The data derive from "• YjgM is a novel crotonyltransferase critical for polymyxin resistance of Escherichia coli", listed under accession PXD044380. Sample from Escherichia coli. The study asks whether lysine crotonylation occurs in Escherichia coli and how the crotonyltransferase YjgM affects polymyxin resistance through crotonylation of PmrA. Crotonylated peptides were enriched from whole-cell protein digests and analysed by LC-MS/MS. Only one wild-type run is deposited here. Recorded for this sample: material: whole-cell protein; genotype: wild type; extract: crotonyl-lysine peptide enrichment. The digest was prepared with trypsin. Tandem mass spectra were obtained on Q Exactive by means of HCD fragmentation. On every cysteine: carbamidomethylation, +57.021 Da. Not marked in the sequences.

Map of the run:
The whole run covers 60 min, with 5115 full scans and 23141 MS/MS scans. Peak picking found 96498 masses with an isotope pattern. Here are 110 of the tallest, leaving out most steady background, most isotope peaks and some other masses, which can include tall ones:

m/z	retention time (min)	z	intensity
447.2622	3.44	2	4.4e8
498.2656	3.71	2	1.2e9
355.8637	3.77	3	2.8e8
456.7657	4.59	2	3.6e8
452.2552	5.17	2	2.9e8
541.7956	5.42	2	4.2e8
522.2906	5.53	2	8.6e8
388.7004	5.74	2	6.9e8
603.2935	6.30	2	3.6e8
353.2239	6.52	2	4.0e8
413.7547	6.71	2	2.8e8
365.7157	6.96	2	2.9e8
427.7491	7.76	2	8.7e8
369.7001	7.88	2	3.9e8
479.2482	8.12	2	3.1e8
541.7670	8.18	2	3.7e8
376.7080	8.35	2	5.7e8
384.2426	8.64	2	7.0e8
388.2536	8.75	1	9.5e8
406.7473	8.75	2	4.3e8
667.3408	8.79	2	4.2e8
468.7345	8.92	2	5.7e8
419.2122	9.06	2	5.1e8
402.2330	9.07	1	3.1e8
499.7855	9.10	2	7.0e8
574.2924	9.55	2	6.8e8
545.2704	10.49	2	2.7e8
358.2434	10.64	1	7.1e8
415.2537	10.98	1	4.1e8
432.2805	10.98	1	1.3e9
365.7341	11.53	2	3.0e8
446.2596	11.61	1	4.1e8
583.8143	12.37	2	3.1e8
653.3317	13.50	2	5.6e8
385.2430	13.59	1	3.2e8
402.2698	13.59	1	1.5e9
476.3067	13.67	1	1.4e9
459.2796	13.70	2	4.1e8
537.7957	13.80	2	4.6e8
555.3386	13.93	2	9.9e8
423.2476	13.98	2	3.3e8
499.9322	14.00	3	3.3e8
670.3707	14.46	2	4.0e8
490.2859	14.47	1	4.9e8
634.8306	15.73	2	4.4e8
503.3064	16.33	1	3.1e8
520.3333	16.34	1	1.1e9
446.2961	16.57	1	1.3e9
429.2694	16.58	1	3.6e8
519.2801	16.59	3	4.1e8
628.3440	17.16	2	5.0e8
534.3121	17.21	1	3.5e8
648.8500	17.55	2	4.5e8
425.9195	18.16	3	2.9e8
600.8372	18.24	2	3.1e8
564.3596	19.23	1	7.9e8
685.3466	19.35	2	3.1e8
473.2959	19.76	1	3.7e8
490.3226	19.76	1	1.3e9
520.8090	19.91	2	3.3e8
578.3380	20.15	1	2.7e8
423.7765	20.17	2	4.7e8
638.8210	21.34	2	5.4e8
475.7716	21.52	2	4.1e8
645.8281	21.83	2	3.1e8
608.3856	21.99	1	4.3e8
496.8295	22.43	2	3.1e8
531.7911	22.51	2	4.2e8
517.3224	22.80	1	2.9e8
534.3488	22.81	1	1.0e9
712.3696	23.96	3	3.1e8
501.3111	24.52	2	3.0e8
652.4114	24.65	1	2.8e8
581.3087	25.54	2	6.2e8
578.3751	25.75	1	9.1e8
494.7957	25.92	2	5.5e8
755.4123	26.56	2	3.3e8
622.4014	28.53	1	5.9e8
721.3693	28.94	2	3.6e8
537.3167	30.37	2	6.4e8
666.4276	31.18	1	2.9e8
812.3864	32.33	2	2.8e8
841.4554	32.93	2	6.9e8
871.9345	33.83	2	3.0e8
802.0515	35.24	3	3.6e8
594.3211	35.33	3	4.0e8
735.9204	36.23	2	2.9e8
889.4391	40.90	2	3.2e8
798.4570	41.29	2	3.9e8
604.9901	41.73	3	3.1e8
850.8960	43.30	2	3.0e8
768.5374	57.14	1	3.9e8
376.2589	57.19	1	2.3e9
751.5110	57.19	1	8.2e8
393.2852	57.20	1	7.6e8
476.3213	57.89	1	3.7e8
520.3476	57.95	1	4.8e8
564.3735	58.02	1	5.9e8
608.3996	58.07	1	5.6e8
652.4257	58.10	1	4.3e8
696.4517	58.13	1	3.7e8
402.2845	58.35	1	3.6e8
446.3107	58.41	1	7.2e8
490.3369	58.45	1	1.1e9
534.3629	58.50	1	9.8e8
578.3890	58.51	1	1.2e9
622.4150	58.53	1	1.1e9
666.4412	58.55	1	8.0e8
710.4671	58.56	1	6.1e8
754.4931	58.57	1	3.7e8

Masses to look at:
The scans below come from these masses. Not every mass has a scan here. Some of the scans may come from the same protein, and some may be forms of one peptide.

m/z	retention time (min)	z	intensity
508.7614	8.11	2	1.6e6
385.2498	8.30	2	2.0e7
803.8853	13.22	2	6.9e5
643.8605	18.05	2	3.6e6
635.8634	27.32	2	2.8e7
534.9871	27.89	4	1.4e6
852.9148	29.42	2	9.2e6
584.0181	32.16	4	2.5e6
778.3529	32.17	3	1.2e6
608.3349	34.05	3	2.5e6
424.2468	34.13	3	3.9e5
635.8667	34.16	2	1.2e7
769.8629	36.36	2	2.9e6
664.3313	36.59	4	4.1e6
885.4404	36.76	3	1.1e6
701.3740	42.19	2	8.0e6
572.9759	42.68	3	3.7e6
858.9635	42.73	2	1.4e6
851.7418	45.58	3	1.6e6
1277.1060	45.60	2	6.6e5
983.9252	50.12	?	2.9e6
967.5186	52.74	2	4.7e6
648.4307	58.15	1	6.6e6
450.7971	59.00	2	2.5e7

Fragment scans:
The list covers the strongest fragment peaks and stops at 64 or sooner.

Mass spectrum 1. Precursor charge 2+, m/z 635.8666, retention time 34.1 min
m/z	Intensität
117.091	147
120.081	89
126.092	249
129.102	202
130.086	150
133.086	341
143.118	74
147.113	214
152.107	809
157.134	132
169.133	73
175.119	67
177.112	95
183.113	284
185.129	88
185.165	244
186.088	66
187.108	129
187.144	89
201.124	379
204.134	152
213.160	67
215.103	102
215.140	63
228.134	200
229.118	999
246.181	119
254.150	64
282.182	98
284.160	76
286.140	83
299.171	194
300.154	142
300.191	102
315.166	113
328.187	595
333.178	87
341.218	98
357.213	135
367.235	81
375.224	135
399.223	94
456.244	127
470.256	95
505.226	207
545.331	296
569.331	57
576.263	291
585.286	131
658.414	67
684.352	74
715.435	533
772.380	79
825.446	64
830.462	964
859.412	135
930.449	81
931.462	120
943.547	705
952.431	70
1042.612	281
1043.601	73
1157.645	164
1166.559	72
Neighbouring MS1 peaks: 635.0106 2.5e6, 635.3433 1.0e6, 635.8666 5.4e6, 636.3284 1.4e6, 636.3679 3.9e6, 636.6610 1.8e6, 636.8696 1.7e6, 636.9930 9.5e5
Candidate: LDVLDGLK[Acetyl]EVK
Reliability: highly likely, 90%
From: Adenylosuccinate synthetase (purA, P0A7D6)
Identified fragments: 126.092 imm K(ac)-NH3, 129.102 y1-H2O+, 130.086 y1-NH3+, 143.118 imm K(ac), 147.113 y1+, 185.165 int. VL-CO, 187.108 int. DV-CO, 201.124 a2+, 213.160 int. VL, 215.103 int. DV, 229.118 b2+, 246.181 y2+, 286.140 int. LDG, 300.154 int. K[Acetyl]E, 300.191 a3+, 328.187 b3+, 341.218 int. GLK[Acetyl], 357.213 y3-H2O+, 375.224 y3+, 399.223 int. K[Acetyl]EV, 456.244 int. DGLK[Acetyl], 545.331 y4+, 658.414 y5+, 715.435 y6+, 830.462 y7+, 943.547 y8+, 1042.612 y9+, 1157.645 y10+

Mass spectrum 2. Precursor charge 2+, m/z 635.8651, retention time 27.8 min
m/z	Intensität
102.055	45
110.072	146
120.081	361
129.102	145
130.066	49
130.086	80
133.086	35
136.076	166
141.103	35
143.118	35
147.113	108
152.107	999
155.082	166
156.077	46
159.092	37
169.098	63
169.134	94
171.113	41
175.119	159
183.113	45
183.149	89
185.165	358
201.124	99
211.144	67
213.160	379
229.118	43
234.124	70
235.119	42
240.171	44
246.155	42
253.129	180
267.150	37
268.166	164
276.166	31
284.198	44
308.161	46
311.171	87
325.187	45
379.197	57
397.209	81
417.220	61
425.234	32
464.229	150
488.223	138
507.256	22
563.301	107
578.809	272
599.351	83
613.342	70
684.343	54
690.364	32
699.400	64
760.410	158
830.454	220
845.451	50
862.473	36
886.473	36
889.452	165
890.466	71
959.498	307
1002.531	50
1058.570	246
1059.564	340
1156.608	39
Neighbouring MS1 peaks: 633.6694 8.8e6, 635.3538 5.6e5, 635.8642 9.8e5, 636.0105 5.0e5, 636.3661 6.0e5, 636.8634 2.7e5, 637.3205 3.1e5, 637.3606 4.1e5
Candidate: VLVEK[Crotonyl]AVSMAR
Reliability: highly likely, 90%
From: Universal stress protein A (uspA, P0AED2)
Identified fragments: 102.055 imm E, 175.119 y1+, 185.165 a2+, 213.160 b2+, 246.155 y2+, 379.197 int. EK[Crotonyl]A-H2O, 397.209 int. EK[Crotonyl]A, 464.229 y4+, 563.301 y5+, 830.454 y7+, 959.498 y8+, 1058.570 y9+

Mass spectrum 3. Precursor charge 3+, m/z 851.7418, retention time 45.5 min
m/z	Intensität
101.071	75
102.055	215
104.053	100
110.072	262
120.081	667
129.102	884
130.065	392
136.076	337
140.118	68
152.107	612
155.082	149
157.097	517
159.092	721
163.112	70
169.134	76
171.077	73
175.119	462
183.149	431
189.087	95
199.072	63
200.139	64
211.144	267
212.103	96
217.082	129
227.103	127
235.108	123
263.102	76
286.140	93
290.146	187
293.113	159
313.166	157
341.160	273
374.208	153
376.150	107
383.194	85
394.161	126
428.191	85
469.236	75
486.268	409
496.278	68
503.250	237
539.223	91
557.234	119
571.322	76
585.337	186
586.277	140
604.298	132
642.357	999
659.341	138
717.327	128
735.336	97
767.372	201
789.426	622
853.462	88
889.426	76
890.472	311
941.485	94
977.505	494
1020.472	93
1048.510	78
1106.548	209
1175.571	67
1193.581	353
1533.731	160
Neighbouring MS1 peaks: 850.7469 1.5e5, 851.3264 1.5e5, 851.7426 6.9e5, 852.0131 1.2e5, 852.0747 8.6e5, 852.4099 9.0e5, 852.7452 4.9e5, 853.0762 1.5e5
Candidate: GVEPIYETMPGWSESTFGVK[Crotonyl]DR
Reliability: highly likely, 90%
From: Adenylosuccinate synthetase (purA, P0A7D6)
Identified fragments: 102.055 imm E, 104.053 imm M, 120.081 imm F, 129.102 a2+, 136.076 imm Y, 155.082 int. PG, 157.097 b2+, 159.092 imm W, 171.077 int. ST-H2O, 175.119 y1+, 183.149 int. PI-CO, 189.087 int. ST, 199.072 int. SE-H2O, 211.144 int. PI, 217.082 int. SE, 227.103 int. EP, 286.140 b3+, 290.146 y2+, 293.113 int. YE, 313.166 y5-NH3++, 341.160 int. PGW, 374.208 int. PIY, 376.150 int. YET-H2O, 383.194 b4+, 394.161 int. YET, 428.191 int. PGWS, 469.236 y3-NH3+, 486.268 y3+, 496.278 b5+, 503.250 int. EPIY, 557.234 int. PGWSE, 585.337 y4+, 604.298 int. PIYET, 642.357 y5+, 659.341 b6+, 735.336 int. PIYETM, 767.372 y13++, 789.426 y6+, 889.426 b8+, 890.472 y7+, 977.505 y8+, 1020.472 b9+, 1106.548 y9+, 1175.571 y10-H2O+, 1193.581 y10+, 1533.731 y13+

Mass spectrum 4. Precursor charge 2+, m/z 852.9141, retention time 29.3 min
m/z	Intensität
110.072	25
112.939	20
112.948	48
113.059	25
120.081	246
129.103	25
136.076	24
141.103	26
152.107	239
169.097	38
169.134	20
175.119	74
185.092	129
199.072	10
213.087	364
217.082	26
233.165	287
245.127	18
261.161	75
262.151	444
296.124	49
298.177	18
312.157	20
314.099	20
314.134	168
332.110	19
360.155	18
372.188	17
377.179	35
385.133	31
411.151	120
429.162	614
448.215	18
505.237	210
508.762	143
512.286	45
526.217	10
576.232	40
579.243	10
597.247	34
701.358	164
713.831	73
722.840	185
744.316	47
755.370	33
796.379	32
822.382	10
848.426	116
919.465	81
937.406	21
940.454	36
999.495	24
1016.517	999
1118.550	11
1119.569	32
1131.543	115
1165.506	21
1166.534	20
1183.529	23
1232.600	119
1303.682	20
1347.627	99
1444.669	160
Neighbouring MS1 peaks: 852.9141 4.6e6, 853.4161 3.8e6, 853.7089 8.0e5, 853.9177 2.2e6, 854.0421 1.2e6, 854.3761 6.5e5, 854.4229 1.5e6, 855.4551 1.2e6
Candidate: LFPDTDPAFK[Crotonyl]GADSR
Reliability: almost certain, 99%
From: 2-C-methyl-D-erythritol 2,4-cyclodiphosphate synthase (ispF, P62618)
Identified fragments: 120.081 imm F, 141.103 int. PA-CO, 169.097 int. PA, 175.119 y1+, 185.092 int. PD-CO, 199.072 int. DT-H2O, 213.087 int. PD, 217.082 int. DT, 233.165 a2+, 245.127 y2-NH3+, 261.161 b2+, 262.151 y2+, 296.124 int. PDT-H2O, 314.099 int. DTD-H2O, 314.134 int. PDT, 332.110 int. DTD, 360.155 y3-NH3+, 377.179 y3+, 429.162 int. PDTD, 448.215 y4+, 505.237 y5+, 508.762 y9++, 512.286 int. PAFK[Crotonyl], 526.217 int. PDTDP, 701.358 y6+, 713.831 b13-NH3++, 722.840 y13++, 796.379 y14++, 848.426 y7+, 919.465 y8+, 999.495 y9-NH3+, 1016.517 y9+, 1131.543 y10+, 1232.600 y11+, 1347.627 y12+, 1444.669 y13+

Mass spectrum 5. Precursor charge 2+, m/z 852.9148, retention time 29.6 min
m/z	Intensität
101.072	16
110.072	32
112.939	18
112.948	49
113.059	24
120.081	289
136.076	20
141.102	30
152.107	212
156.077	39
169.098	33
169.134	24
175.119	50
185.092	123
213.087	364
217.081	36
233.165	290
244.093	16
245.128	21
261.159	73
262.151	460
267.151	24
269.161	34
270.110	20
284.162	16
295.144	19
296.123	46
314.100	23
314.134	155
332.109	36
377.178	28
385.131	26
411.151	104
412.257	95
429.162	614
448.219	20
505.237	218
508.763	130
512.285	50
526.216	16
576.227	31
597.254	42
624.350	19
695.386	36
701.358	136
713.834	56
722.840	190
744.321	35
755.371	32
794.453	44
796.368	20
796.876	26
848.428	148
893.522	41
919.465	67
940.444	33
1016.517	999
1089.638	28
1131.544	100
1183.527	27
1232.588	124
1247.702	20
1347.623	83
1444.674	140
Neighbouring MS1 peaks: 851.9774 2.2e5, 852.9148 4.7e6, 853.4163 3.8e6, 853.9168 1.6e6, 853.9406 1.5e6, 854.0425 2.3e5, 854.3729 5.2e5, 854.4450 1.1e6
The same precursor as scan 4 and at about the same time. Recurring here: scan 4's y9+, y9++, y10+, y11+, y12+, y13+, y13++ and y14++.
Candidate: LFPDTDPAFK[Crotonyl]GADSR
Reliability: almost certain, 99%
From: 2-C-methyl-D-erythritol 2,4-cyclodiphosphate synthase (ispF, P62618)
Identified fragments: 120.081 imm F, 141.102 int. PA-CO, 169.098 int. PA, 175.119 y1+, 185.092 int. PD-CO, 213.087 int. PD, 217.081 int. DT, 233.165 a2+, 244.093 int. GAD, 245.128 y2-NH3+, 261.159 b2+, 262.151 y2+, 296.123 int. PDT-H2O, 314.100 int. DTD-H2O, 314.134 int. PDT, 332.109 int. DTD, 377.178 y3+, 429.162 int. PDTD, 448.219 y4+, 505.237 y5+, 508.763 y9++, 512.285 int. PAFK[Crotonyl], 526.216 int. PDTDP, 597.254 int. PDTDPA, 701.358 y6+, 713.834 b13-NH3++, 722.840 y13++, 796.368 y14++, 796.876 y14++ iso1, 848.428 y7+, 919.465 y8+, 1016.517 y9+, 1131.544 y10+, 1232.588 y11+, 1347.623 y12+, 1444.674 y13+

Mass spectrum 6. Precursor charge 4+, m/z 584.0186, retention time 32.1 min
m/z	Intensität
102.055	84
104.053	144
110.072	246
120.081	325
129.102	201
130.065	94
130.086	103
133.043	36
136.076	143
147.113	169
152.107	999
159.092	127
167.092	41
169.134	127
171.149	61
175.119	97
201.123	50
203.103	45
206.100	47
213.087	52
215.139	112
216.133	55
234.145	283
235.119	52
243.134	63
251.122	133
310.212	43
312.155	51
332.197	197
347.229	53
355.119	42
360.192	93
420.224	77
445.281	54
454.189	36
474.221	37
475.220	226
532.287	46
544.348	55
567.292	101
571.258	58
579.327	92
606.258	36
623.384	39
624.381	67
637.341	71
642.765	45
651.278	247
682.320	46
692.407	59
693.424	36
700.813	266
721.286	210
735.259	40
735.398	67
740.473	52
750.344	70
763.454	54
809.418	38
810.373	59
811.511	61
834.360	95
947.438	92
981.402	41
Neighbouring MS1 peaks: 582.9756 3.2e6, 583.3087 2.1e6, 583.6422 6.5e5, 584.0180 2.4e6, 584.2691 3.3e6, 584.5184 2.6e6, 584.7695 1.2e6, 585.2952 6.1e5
Candidate: K[Crotonyl]YDMDLVVCGHHQDFWSK
Reliability: almost certain, 99%
From: Universal stress protein A (uspA, P0AED2)
Identified fragments: 104.053 imm M, 110.072 imm H, 120.081 imm F, 129.102 y1-H2O+, 130.086 y1-NH3+, 133.043 imm C(cam), 136.076 imm Y, 147.113 y1+, 159.092 imm W, 169.134 a1+, 216.133 y2-H2O+, 234.145 y2+, 332.197 a2+, 355.119 int. CGH, 360.192 b2+, 420.224 y3+, 454.189 int. VCGH, 474.221 y7++, 475.220 b3+, 567.292 y4+, 571.258 y9++, 606.258 b4+, 642.765 y10-NH3++, 651.278 y10++, 682.320 y5+, 700.813 y11++, 721.286 b5+, 750.344 y12++, 810.373 y6+, 947.438 y7+

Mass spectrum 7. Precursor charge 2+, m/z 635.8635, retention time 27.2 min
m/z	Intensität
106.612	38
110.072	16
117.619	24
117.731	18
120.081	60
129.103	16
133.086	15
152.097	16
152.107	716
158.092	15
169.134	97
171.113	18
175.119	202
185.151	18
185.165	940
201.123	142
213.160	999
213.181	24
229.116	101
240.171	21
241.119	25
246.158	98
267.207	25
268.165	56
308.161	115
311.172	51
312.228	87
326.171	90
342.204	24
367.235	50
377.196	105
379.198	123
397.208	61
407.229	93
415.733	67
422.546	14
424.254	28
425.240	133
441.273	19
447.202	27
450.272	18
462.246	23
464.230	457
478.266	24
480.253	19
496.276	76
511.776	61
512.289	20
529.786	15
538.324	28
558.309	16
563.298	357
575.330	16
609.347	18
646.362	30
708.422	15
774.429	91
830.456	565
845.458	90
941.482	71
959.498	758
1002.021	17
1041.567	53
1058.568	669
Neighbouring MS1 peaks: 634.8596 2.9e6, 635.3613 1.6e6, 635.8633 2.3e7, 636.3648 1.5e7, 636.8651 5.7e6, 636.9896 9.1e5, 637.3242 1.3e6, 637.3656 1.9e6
The same precursor as scan 2. The peaks in common include that scan's b2+, y1+, y2+, y4+, y5+, y7+, y8+ and y9+.
Candidate: VLVEK[Crotonyl]AVSMAR
Reliability: highly likely, 90%
From: Universal stress protein A (uspA, P0AED2)
Identified fragments: 158.092 y1-NH3+, 171.113 int. AV, 175.119 y1+, 185.165 a2+, 213.160 b2+, 240.171 int. K[Crotonyl]A-CO, 246.158 y2+, 268.165 int. K[Crotonyl]A, 308.161 int. EK[Crotonyl]-H2O, 312.228 b3+, 326.171 int. EK[Crotonyl], 342.204 int. LVE, 367.235 int. K[Crotonyl]AV, 377.196 y3+, 379.198 int. EK[Crotonyl]A-H2O, 397.208 int. EK[Crotonyl]A, 407.229 int. VEK[Crotonyl]-H2O, 415.733 y7++, 425.240 int. VEK[Crotonyl], 441.273 b4+, 447.202 y4-NH3+, 464.230 y4+, 480.253 y8++, 496.276 int. VEK[Crotonyl]A, 529.786 y9++, 538.324 int. LVEK[Crotonyl], 563.298 y5+, 830.456 y7+, 941.482 y8-H2O+, 959.498 y8+, 1058.568 y9+

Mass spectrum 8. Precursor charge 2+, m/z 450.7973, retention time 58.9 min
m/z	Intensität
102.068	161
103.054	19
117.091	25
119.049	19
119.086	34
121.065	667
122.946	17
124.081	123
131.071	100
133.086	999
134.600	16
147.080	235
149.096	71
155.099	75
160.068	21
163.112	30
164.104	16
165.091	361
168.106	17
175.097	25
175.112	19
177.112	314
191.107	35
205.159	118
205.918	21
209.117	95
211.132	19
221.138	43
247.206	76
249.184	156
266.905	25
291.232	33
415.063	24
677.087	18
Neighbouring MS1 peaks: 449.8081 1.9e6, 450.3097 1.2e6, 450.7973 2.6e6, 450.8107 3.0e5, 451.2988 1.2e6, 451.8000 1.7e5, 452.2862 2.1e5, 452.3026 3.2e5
Candidate: not identified

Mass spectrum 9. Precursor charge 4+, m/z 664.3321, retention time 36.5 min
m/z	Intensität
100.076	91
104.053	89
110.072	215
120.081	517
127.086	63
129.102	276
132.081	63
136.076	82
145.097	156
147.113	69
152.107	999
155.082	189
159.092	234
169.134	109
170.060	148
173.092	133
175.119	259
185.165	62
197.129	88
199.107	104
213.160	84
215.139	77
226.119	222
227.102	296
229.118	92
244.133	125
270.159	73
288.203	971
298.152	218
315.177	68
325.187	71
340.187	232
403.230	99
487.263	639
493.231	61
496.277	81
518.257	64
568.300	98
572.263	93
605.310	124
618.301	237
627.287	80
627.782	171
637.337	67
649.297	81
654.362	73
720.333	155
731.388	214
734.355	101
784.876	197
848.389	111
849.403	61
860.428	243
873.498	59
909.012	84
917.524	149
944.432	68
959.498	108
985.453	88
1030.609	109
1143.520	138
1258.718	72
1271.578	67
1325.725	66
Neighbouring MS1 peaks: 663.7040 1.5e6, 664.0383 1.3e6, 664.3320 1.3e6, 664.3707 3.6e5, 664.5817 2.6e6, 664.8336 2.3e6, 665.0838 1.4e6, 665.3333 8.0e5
Candidate: WKPEILDGFTK[Crotonyl]QGTHQAMDDIR
Reliability: almost certain, 99%
From: Oligoribonuclease (orn, Q8XDP0)
Identified fragments: 104.053 imm M, 110.072 imm H, 120.081 imm F, 159.092 imm W, 175.119 y1+, 199.107 int. PE-CO, 227.102 int. PE, 229.118 int. LD, 288.203 y2+, 298.152 b2-NH3+, 325.187 int. K[Crotonyl]Q, 340.187 int. PEI, 403.230 y3+, 493.231 y8++, 518.257 y4+, 568.300 int. PEILD, 572.263 y10++, 627.287 y11-H2O++, 627.782 y11-NH3++, 637.337 b5-NH3+, 649.297 y5+, 654.362 b5+, 720.333 y6+, 734.355 y12++, 784.876 y13++, 848.389 y7+, 849.403 y14-H2O++, 944.432 y16++, 985.453 y8+, 1143.520 y10+, 1271.578 y11+

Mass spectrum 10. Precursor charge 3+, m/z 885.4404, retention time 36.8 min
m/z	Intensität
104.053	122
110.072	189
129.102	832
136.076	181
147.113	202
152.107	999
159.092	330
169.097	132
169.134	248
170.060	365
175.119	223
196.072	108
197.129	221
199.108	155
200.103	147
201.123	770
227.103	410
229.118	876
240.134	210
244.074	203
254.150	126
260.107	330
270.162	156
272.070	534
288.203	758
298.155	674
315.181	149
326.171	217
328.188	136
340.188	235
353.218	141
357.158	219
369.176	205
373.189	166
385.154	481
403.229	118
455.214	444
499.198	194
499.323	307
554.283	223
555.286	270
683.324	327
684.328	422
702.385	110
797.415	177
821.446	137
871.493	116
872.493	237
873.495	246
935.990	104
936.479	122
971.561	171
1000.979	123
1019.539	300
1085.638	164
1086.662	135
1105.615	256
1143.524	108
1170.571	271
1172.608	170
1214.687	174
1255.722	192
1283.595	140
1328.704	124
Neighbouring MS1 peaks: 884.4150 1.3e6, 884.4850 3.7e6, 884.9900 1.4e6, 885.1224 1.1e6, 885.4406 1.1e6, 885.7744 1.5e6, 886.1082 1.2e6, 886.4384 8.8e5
The same neutral mass as scan 9, at another charge and at about the same time. Recurring here: scan 9's y1+, y2+, y3+ and y10+.
Candidate: WKPEILDGFTK[Crotonyl]QGTHQAMDDIR
Reliability: highly likely, 90%
From: Oligoribonuclease (orn, Q8XDP0)
Identified fragments: 104.053 imm M, 110.072 imm H, 159.092 imm W, 175.119 y1+, 288.203 y2+, 298.155 b2-NH3+, 315.181 b2+, 403.229 y3+, 1000.979 y17++, 1143.524 y10+, 1170.571 y20++

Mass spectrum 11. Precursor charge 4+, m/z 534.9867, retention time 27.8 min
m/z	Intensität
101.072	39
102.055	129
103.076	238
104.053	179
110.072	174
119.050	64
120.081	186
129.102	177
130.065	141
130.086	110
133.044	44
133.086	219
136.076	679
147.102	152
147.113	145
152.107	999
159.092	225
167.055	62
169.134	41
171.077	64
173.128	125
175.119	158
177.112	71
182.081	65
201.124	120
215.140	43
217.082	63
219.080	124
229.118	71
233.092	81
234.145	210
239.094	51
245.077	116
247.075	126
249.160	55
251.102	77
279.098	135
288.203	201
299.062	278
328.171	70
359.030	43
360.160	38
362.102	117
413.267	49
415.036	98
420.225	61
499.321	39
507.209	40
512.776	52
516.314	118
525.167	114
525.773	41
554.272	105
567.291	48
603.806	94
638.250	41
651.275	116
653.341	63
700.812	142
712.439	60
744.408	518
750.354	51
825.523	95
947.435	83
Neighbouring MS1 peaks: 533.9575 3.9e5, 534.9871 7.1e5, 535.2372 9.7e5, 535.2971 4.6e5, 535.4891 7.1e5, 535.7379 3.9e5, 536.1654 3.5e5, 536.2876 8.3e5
Relative to scan 6, the neutral mass is about 196.13 Da lighter. Shared peaks include that scan's y1+, y2+, y3+, y4+, y7+, y10++, y11++ and y12++. Shifted by that mass: scan 6's b3+ to 279.098 (b2+ here), b5+ to 525.167 (b4+ here).
Candidate: YDMDLVVCGHHQDFWSK
Reliability: almost certain, 99%
From: Universal stress protein A (uspA, P0AED2)
Identified fragments: 101.072 imm Q, 104.053 imm M, 110.072 imm H, 120.081 imm F, 129.102 y1-H2O+, 130.086 y1-NH3+, 133.044 imm C(cam), 136.076 imm Y, 147.113 y1+, 159.092 imm W, 234.145 y2+, 251.102 a2+, 279.098 b2+, 360.160 int. MDL, 362.102 int. DMD, 420.225 y3+, 525.167 b4+, 567.291 y4+, 638.250 b5+, 651.275 y10++, 700.812 y11++, 750.354 y12++, 947.435 y7+

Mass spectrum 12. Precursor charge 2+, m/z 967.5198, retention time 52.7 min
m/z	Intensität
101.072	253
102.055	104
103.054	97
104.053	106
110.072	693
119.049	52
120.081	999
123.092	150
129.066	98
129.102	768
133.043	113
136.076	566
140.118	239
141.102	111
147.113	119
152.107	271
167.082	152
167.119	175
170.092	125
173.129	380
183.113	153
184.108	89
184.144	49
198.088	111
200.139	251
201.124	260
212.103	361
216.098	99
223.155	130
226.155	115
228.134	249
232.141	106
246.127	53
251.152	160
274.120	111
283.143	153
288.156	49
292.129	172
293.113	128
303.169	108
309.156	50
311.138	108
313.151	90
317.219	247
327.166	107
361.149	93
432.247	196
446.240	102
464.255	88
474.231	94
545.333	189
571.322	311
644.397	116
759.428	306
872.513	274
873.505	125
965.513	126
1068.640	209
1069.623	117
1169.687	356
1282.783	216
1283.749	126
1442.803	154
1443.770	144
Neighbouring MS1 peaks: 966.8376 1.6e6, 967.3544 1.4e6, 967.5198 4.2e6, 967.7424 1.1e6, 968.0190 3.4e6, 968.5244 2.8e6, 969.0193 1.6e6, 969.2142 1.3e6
Candidate: SLSGFCLTK[Crotonyl]LDVLDGLK
Reliability: highly likely, 90%
From: Adenylosuccinate synthetase (purA, P0A7D6)
Identified fragments: 120.081 imm F, 129.102 y1-H2O+, 133.043 imm C(cam), 147.113 y1+, 173.129 a2+, 183.113 b2-H2O+, 201.124 b2+, 274.120 int. SGF-H2O, 288.156 b3+, 292.129 int. SGF, 317.219 y3+, 327.166 b4-H2O+, 432.247 y4+, 474.231 b5-H2O+, 545.333 y5+, 644.397 y6+, 759.428 y7+, 872.513 y8+, 1068.640 y9+, 1169.687 y10+, 1282.783 y11+, 1442.803 y12+

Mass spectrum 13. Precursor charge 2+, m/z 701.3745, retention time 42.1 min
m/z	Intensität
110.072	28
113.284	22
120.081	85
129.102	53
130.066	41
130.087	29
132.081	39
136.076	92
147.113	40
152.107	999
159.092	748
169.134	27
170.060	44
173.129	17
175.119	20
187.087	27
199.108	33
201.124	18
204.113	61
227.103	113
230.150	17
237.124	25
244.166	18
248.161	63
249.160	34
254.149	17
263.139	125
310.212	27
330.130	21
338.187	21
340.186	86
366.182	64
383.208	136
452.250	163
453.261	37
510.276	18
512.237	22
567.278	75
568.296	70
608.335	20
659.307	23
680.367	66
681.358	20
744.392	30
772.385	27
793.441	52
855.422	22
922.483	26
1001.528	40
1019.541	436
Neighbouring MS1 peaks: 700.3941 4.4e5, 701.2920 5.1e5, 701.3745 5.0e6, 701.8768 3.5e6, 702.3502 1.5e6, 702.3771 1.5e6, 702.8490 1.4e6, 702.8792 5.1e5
Candidate: WK[Crotonyl]PEILDGFTK
Reliability: almost certain, 99%
From: Oligoribonuclease (orn, Q8XDP0)
Identified fragments: 120.081 imm F, 129.102 y1-H2O+, 130.087 y1-NH3+, 147.113 y1+, 159.092 imm W, 199.108 int. PE-CO, 227.103 int. PE, 230.150 y2-H2O+, 248.161 y2+, 340.186 int. PEI, 366.182 b2-NH3+, 383.208 b2+, 452.250 y4+, 510.276 y9++, 567.278 y5+, 568.296 int. PEILD, 608.335 y10++, 680.367 y6+, 793.441 y7+, 922.483 y8+, 1001.528 y9-H2O+, 1019.541 y9+

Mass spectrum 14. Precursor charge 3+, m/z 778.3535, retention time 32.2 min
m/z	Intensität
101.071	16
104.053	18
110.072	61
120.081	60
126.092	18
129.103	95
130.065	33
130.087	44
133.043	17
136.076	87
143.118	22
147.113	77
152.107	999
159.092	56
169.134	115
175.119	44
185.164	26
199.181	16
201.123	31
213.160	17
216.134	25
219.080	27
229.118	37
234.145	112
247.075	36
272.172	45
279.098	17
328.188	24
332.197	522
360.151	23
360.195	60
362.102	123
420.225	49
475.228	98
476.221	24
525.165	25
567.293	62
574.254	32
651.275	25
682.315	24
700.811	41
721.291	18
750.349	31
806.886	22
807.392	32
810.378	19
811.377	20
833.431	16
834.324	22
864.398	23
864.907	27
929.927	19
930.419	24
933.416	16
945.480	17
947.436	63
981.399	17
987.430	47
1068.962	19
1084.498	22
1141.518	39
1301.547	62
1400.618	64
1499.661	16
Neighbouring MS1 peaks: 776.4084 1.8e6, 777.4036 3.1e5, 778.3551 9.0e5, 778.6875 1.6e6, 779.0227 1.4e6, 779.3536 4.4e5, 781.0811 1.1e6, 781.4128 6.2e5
The same neutral mass as scan 6, at another charge and at about the same time. Shared peaks include scan 6's y3+, y4+, y5+, y6+, y7+, y10++, y11++ and y12++.
Candidate: K[Crotonyl]YDMDLVVCGHHQDFWSK
Reliability: almost certain, 99%
From: Universal stress protein A (uspA, P0AED2)
Identified fragments: 101.071 imm Q, 104.053 imm M, 110.072 imm H, 120.081 imm F, 129.103 y1-H2O+, 130.087 y1-NH3+, 133.043 imm C(cam), 136.076 imm Y, 147.113 y1+, 159.092 imm W, 169.134 a1+, 185.164 int. LV-CO, 201.123 int. DL-CO, 213.160 int. LV, 216.134 y2-H2O+, 219.080 int. DM-CO, 229.118 int. DL, 234.145 y2+, 247.075 int. DM, 279.098 int. YD, 328.188 int. DLV, 332.197 a2+, 360.195 b2+, 362.102 int. DMD, 420.225 y3+, 525.165 int. YDMD, 567.293 y4+, 651.275 y10++, 682.315 y5+, 700.811 y11++, 721.291 b5+, 750.349 y12++, 806.886 y13++, 807.392 y13++ iso1, 810.378 y6+, 811.377 y6+ iso1, 864.398 y14++, 864.907 y14++ iso1, 929.927 y15++, 930.419 y7-NH3+, 947.436 y7+, 987.430 y16++, 1068.962 y17++, 1084.498 y8+, 1141.518 y9+, 1301.547 y10+, 1400.618 y11+

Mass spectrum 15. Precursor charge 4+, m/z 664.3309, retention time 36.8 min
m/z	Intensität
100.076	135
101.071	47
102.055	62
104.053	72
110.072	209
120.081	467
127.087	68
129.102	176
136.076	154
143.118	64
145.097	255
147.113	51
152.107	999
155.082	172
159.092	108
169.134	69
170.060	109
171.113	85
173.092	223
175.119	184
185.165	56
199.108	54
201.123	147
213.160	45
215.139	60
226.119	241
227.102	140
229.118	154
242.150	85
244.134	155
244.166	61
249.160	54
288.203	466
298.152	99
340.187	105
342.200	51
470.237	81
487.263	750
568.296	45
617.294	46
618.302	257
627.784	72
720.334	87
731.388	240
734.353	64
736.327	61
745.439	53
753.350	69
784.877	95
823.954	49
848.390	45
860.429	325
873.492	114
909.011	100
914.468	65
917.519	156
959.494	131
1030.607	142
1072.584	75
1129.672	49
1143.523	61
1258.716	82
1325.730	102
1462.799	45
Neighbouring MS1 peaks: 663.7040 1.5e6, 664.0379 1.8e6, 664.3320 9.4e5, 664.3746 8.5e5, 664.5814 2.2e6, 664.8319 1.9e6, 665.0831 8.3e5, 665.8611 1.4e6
The same precursor as scan 9 and at about the same time. The peaks in common include that scan's y1+, y2+, y6+, y7+, y10+, y12++ and y13++.
Candidate: WKPEILDGFTK[Crotonyl]QGTHQAMDDIR
Reliability: highly likely, 90%
From: Oligoribonuclease (orn, Q8XDP0)
Identified fragments: 101.071 imm Q, 102.055 imm E, 104.053 imm M, 110.072 imm H, 120.081 imm F, 159.092 imm W, 175.119 y1+, 288.203 y2+, 298.152 b2-NH3+, 340.187 int. PEI, 342.200 int. ILD, 568.296 int. PEILD, 627.784 y11-NH3++, 720.334 y6+, 734.353 y12++, 784.877 y13++, 848.390 y7+, 1143.523 y10+

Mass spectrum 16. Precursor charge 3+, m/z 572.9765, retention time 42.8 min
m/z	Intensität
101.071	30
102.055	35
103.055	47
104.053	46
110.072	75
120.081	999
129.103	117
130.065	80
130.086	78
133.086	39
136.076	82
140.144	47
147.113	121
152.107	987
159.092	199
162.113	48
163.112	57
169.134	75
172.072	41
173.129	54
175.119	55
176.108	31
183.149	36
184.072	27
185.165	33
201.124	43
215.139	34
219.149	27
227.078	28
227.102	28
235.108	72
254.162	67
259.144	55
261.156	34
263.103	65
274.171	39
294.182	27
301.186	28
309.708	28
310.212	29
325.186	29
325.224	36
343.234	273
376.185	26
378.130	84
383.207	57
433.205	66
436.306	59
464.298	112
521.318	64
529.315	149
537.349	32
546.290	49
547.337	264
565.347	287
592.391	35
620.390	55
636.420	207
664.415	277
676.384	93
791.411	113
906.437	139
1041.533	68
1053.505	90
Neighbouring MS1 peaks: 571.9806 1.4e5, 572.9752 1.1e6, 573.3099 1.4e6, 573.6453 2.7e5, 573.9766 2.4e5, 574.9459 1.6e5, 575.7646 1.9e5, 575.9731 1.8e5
Candidate: RPPITVFDDFWK[Crotonyl]K
Reliability: almost certain, 99%
From: NH(3)-dependent NAD(+) synthetase (nadE, P18843)
Identified fragments: 120.081 imm F, 129.103 y1-H2O+, 130.086 y1-NH3+, 147.113 y1+, 159.092 imm W, 173.129 int. TV-CO, 176.108 b3++, 201.124 int. TV, 215.139 int. IT, 235.108 int. FD-CO, 254.162 b2+, 263.103 int. FD, 274.171 b5-H2O++, 325.224 y2-H2O+, 343.234 y2+, 378.130 int. FDD, 383.207 int. WK[Crotonyl], 436.306 a4+, 464.298 b4+, 529.315 y3+, 537.349 a5+, 547.337 b5-H2O+, 565.347 b5+, 636.420 a6+, 664.415 b6+, 676.384 y4+, 791.411 y5+, 906.437 y6+, 1041.533 b9+, 1053.505 y7+

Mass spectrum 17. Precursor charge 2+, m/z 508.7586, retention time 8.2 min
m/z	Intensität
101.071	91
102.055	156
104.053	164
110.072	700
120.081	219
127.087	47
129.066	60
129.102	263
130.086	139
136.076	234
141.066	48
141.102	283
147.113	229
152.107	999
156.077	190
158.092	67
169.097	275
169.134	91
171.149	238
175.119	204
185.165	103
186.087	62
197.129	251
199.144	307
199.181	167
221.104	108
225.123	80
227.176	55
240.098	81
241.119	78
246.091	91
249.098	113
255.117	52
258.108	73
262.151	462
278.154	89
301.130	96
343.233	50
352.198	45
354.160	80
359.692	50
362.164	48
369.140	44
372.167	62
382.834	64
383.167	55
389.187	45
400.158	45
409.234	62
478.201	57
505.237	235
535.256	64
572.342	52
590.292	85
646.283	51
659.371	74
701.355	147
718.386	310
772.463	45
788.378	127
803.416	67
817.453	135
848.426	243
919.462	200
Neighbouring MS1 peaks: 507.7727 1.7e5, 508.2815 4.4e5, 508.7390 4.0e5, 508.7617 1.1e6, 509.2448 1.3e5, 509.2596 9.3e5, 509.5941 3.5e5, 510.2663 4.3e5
Against scan 4, this peptide measures about 688.31 Da lighter. Shared peaks include that scan's y1+, y2+, y5+, y6+, y7+ and y8+.
Candidate: PAFK[Crotonyl]GADSR
Reliability: highly likely, 90%
From: 2-C-methyl-D-erythritol 2,4-cyclodiphosphate synthase (ispF, P62618)
Identified fragments: 120.081 imm F, 141.102 a2+, 158.092 y1-NH3+, 169.097 b2+, 175.119 y1+, 262.151 y2+, 505.237 y5+, 701.355 y6+, 848.426 y7+, 919.462 y8+

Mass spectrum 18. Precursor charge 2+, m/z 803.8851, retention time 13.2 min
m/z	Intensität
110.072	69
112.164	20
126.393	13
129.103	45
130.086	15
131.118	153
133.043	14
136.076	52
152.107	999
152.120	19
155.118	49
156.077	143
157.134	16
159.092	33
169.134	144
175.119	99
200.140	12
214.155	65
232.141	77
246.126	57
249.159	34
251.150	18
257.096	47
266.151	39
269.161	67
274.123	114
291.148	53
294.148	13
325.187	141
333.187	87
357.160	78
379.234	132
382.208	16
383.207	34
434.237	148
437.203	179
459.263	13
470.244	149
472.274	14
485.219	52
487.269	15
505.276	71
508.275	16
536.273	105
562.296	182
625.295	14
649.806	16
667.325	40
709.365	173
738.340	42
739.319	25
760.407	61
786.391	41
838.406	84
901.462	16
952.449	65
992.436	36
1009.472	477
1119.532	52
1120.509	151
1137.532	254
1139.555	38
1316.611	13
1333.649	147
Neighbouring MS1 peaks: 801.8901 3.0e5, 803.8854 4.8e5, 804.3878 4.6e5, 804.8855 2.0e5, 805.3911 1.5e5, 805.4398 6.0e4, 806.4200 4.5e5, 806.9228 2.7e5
Candidate: LCK[Crotonyl]QGNEFGATTGR
Reliability: highly likely, 90%
From: Adenylosuccinate synthetase (purA, P0A7D6)
Identified fragments: 133.043 imm C(cam), 175.119 y1+, 232.141 y2+, 246.126 a2+, 274.123 b2+, 325.187 int. K[Crotonyl]Q, 333.187 y3+, 357.160 int. CK[Crotonyl], 382.208 int. K[Crotonyl]QG, 434.237 y4+, 470.244 b3+, 485.219 int. CK[Crotonyl]Q, 505.276 y5+, 562.296 y6+, 667.325 y12++, 709.365 y7+, 738.340 y13-H2O++, 838.406 y8+, 952.449 y9+, 992.436 y10-NH3+, 1009.472 y10+, 1120.509 y11-NH3+, 1137.532 y11+, 1333.649 y12+

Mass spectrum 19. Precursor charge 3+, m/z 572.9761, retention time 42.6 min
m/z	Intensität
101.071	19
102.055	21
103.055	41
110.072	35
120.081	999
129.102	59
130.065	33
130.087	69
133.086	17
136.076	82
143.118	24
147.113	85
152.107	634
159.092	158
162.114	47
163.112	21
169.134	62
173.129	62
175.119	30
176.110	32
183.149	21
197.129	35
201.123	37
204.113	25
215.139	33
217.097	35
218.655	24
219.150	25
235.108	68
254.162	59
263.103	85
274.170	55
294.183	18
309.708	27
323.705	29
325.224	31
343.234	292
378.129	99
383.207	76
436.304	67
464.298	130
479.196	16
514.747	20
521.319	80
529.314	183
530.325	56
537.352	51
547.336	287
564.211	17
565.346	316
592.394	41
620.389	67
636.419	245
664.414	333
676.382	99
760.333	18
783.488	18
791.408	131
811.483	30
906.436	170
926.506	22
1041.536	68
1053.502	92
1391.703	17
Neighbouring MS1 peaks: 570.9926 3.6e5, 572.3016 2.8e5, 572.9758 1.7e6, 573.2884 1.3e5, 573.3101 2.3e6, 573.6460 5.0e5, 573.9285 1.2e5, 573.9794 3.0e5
Same precursor as scan 16 and at about the same time. The peaks in common include scan 16's b9+, y1+, y2+, y3+, y4+, y5+, y6+ and y7+.
Candidate: RPPITVFDDFWK[Crotonyl]K
Reliability: almost certain, 99%
From: NH(3)-dependent NAD(+) synthetase (nadE, P18843)
Identified fragments: 120.081 imm F, 129.102 y1-H2O+, 130.087 y1-NH3+, 147.113 y1+, 159.092 imm W, 173.129 int. TV-CO, 176.110 b3++, 197.129 int. IT-H2O, 201.123 int. TV, 215.139 int. IT, 235.108 int. FD-CO, 254.162 b2+, 263.103 int. FD, 274.170 b5-H2O++, 323.705 b6-H2O++, 325.224 y2-H2O+, 343.234 y2+, 378.129 int. FDD, 383.207 int. WK[Crotonyl], 436.304 a4+, 464.298 b4+, 529.314 y3+, 537.352 a5+, 547.336 b5-H2O+, 564.211 int. DDFW, 565.346 b5+, 636.419 a6+, 664.414 b6+, 676.382 y4+, 783.488 a7+, 791.408 y5+, 811.483 b7+, 906.436 y6+, 926.506 b8+, 1041.536 b9+, 1053.502 y7+

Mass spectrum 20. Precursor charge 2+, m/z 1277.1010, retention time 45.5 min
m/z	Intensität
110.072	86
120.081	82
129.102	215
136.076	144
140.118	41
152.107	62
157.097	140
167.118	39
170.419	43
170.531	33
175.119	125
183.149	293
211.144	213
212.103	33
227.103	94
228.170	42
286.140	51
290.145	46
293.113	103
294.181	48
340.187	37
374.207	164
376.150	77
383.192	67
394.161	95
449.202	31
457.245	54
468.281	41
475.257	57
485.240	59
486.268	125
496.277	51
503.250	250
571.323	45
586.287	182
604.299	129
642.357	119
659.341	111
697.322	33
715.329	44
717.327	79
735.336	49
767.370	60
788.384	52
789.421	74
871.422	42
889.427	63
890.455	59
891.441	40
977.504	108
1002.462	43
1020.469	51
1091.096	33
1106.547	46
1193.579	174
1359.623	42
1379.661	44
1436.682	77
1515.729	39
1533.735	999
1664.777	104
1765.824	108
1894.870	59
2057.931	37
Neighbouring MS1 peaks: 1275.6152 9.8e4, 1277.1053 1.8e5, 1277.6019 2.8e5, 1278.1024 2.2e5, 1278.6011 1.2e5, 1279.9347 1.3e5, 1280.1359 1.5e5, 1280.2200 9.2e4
The same neutral mass as scan 3, at another charge and at about the same time. Shared peaks include that scan's y3+, y5+, y6+, y8+, y9+, y10+, y13+ and y13++.
Candidate: GVEPIYETMPGWSESTFGVK[Crotonyl]DR
Reliability: almost certain, 99%
From: Adenylosuccinate synthetase (purA, P0A7D6)
Identified fragments: 120.081 imm F, 129.102 a2+, 136.076 imm Y, 157.097 b2+, 175.119 y1+, 183.149 int. PI-CO, 211.144 int. PI, 227.103 int. EP, 286.140 b3+, 290.145 y2+, 293.113 int. YE, 340.187 int. EPI, 374.207 int. PIY, 376.150 int. YET-H2O, 383.192 b4+, 394.161 int. YET, 468.281 a5+, 486.268 y3+, 496.277 b5+, 503.250 int. EPIY, 604.299 int. PIYET, 642.357 y5+, 659.341 b6+, 735.336 int. PIYETM, 767.370 y13++, 788.384 b7+, 789.421 y6+, 871.422 b8-H2O+, 889.427 b8+, 977.504 y8+, 1002.462 b9-H2O+, 1020.469 b9+, 1106.547 y9+, 1193.579 y10+, 1379.661 y11+, 1436.682 y12+, 1515.729 y13-H2O+, 1533.735 y13+, 1664.777 y14+, 1765.824 y15+, 1894.870 y16+, 2057.931 y17+

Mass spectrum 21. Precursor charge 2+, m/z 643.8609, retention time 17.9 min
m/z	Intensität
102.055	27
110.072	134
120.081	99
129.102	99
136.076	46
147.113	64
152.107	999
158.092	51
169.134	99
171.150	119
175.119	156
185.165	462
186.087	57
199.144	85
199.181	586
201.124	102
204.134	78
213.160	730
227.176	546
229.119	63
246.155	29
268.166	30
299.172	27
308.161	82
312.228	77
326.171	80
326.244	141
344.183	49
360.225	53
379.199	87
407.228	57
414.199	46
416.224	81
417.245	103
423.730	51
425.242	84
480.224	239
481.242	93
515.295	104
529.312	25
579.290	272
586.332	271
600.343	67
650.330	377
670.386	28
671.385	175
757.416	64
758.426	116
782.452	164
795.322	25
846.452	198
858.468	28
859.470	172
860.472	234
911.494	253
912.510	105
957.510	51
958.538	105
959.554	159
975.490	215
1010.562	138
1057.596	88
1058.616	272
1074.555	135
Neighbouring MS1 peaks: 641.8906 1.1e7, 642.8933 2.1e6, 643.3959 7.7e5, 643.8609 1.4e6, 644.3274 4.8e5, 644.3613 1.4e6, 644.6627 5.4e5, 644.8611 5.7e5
Compared with scan 2, the neutral mass is about 15.99 Da heavier. Shared peaks include that scan's b2+, y1+ and y2+. Shifted by that mass: scan 2's y4+ to 480.224, y5+ to 579.290, y7+ to 846.452, y8+ to 975.490, y9+ to 1074.555.
Candidate: VLVEK[Crotonyl]AVSM[Oxidation]AR
Reliability: highly likely, 90%
From: Universal stress protein A (uspA, P0AED2)
Identified fragments: 102.055 imm E, 158.092 y1-NH3+, 175.119 y1+, 185.165 a2+, 213.160 b2+, 246.155 y2+, 312.228 b3+, 407.228 int. VEK[Crotonyl]-H2O, 416.224 y4-CH4SO+, 423.730 y7++, 425.242 int. VEK[Crotonyl], 480.224 y4+, 515.295 y5-CH4SO+, 579.290 y5+, 586.332 y6-CH4SO+, 650.330 y6+, 782.452 y7-CH4SO+, 846.452 y7+, 911.494 y8-CH4SO+, 975.490 y8+, 1010.562 y9-CH4SO+, 1074.555 y9+

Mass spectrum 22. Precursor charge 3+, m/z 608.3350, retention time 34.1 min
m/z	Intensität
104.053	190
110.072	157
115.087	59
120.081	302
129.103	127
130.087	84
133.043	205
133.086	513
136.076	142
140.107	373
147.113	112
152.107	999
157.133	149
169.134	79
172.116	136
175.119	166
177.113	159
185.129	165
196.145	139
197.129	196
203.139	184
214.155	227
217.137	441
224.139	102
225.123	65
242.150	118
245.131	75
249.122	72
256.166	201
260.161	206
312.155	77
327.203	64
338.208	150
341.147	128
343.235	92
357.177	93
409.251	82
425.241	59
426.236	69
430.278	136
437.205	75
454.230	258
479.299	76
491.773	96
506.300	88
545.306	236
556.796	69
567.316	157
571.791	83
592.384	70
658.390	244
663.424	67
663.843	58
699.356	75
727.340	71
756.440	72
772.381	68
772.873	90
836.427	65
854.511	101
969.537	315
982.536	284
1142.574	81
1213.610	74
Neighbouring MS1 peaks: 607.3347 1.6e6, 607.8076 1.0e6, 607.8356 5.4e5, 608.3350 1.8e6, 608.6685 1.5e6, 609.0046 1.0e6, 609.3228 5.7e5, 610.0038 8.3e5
Candidate: QLLAALACPEHLYK[Crotonyl]K
Reliability: almost certain, 99%
From: NH(3)-dependent NAD(+) synthetase (nadE, P18843)
Identified fragments: 110.072 imm H, 129.103 y1-H2O+, 130.087 y1-NH3+, 133.043 imm C(cam), 136.076 imm Y, 147.113 y1+, 214.155 a2+, 224.139 b2-H2O+, 225.123 b2-NH3+, 242.150 b2+, 256.166 int. LAA, 327.203 int. AALA, 338.208 b3-NH3+, 343.235 y2+, 409.251 b4-NH3+, 479.299 b5-H2O+, 491.773 y7++, 506.300 y3+, 571.791 y8++, 592.384 b6-H2O+, 663.424 b7-H2O+, 663.843 y10++, 699.356 y11++, 756.440 y5+, 836.427 int. PEHLYK[Crotonyl], 982.536 y7+, 1142.574 y8+, 1213.610 y9+

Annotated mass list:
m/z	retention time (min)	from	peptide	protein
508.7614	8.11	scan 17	PAFK[Crotonyl]GADSR	ispF
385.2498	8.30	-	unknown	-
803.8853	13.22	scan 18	LCK[Crotonyl]QGNEFGATTGR	purA
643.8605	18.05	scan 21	VLVEK[Crotonyl]AVSM[Oxidation]AR	uspA
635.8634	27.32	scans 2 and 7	VLVEK[Crotonyl]AVSMAR	uspA
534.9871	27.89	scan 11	YDMDLVVCGHHQDFWSK	uspA
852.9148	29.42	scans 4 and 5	LFPDTDPAFK[Crotonyl]GADSR	ispF
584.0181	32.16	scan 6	K[Crotonyl]YDMDLVVCGHHQDFWSK	uspA
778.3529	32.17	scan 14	K[Crotonyl]YDMDLVVCGHHQDFWSK	uspA
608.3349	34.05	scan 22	QLLAALACPEHLYK[Crotonyl]K	nadE
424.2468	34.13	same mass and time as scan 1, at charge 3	LDVLDGLK[Acetyl]EVK	purA
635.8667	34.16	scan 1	LDVLDGLK[Acetyl]EVK	purA
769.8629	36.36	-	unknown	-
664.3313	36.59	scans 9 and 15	WKPEILDGFTK[Crotonyl]QGTHQAMDDIR	orn
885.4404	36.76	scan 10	WKPEILDGFTK[Crotonyl]QGTHQAMDDIR	orn
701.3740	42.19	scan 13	WK[Crotonyl]PEILDGFTK	orn
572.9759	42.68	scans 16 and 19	RPPITVFDDFWK[Crotonyl]K	nadE
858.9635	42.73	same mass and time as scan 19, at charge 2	RPPITVFDDFWK[Crotonyl]K	nadE
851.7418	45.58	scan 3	GVEPIYETMPGWSESTFGVK[Crotonyl]DR	purA
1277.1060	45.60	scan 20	GVEPIYETMPGWSESTFGVK[Crotonyl]DR	purA
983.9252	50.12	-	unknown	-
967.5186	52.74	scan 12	SLSGFCLTK[Crotonyl]LDVLDGLK	purA
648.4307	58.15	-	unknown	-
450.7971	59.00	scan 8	unknown	-

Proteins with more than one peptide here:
- Scans 1, 3, 12, 18 and 20: 4 peptides of Adenylosuccinate synthetase (purA, P0A7D6). These scans cover residues 291-304, 324-343 and 368-389 of its 432 residues.
- Scans 2, 6, 7, 11, 14 and 21: 3 peptides of Universal stress protein A (uspA, P0AED2). These scans cover residues 18-28 and 101-118 of its 144 residues.
- Scans 4, 5 and 17: 2 peptides of 2-C-methyl-D-erythritol 2,4-cyclodiphosphate synthase (ispF, P62618). These scans cover residues 60-74 of its 159 residues.
- Scans 9, 10, 13 and 15: 2 peptides of Oligoribonuclease (orn, Q8XDP0). These scans cover residues 144-165 of its 181 residues.
- Scans 16, 19 and 22: 2 peptides of NH(3)-dependent NAD(+) synthetase (nadE, P18843). These scans cover residues 194-208 and 263-275 of its 275 residues.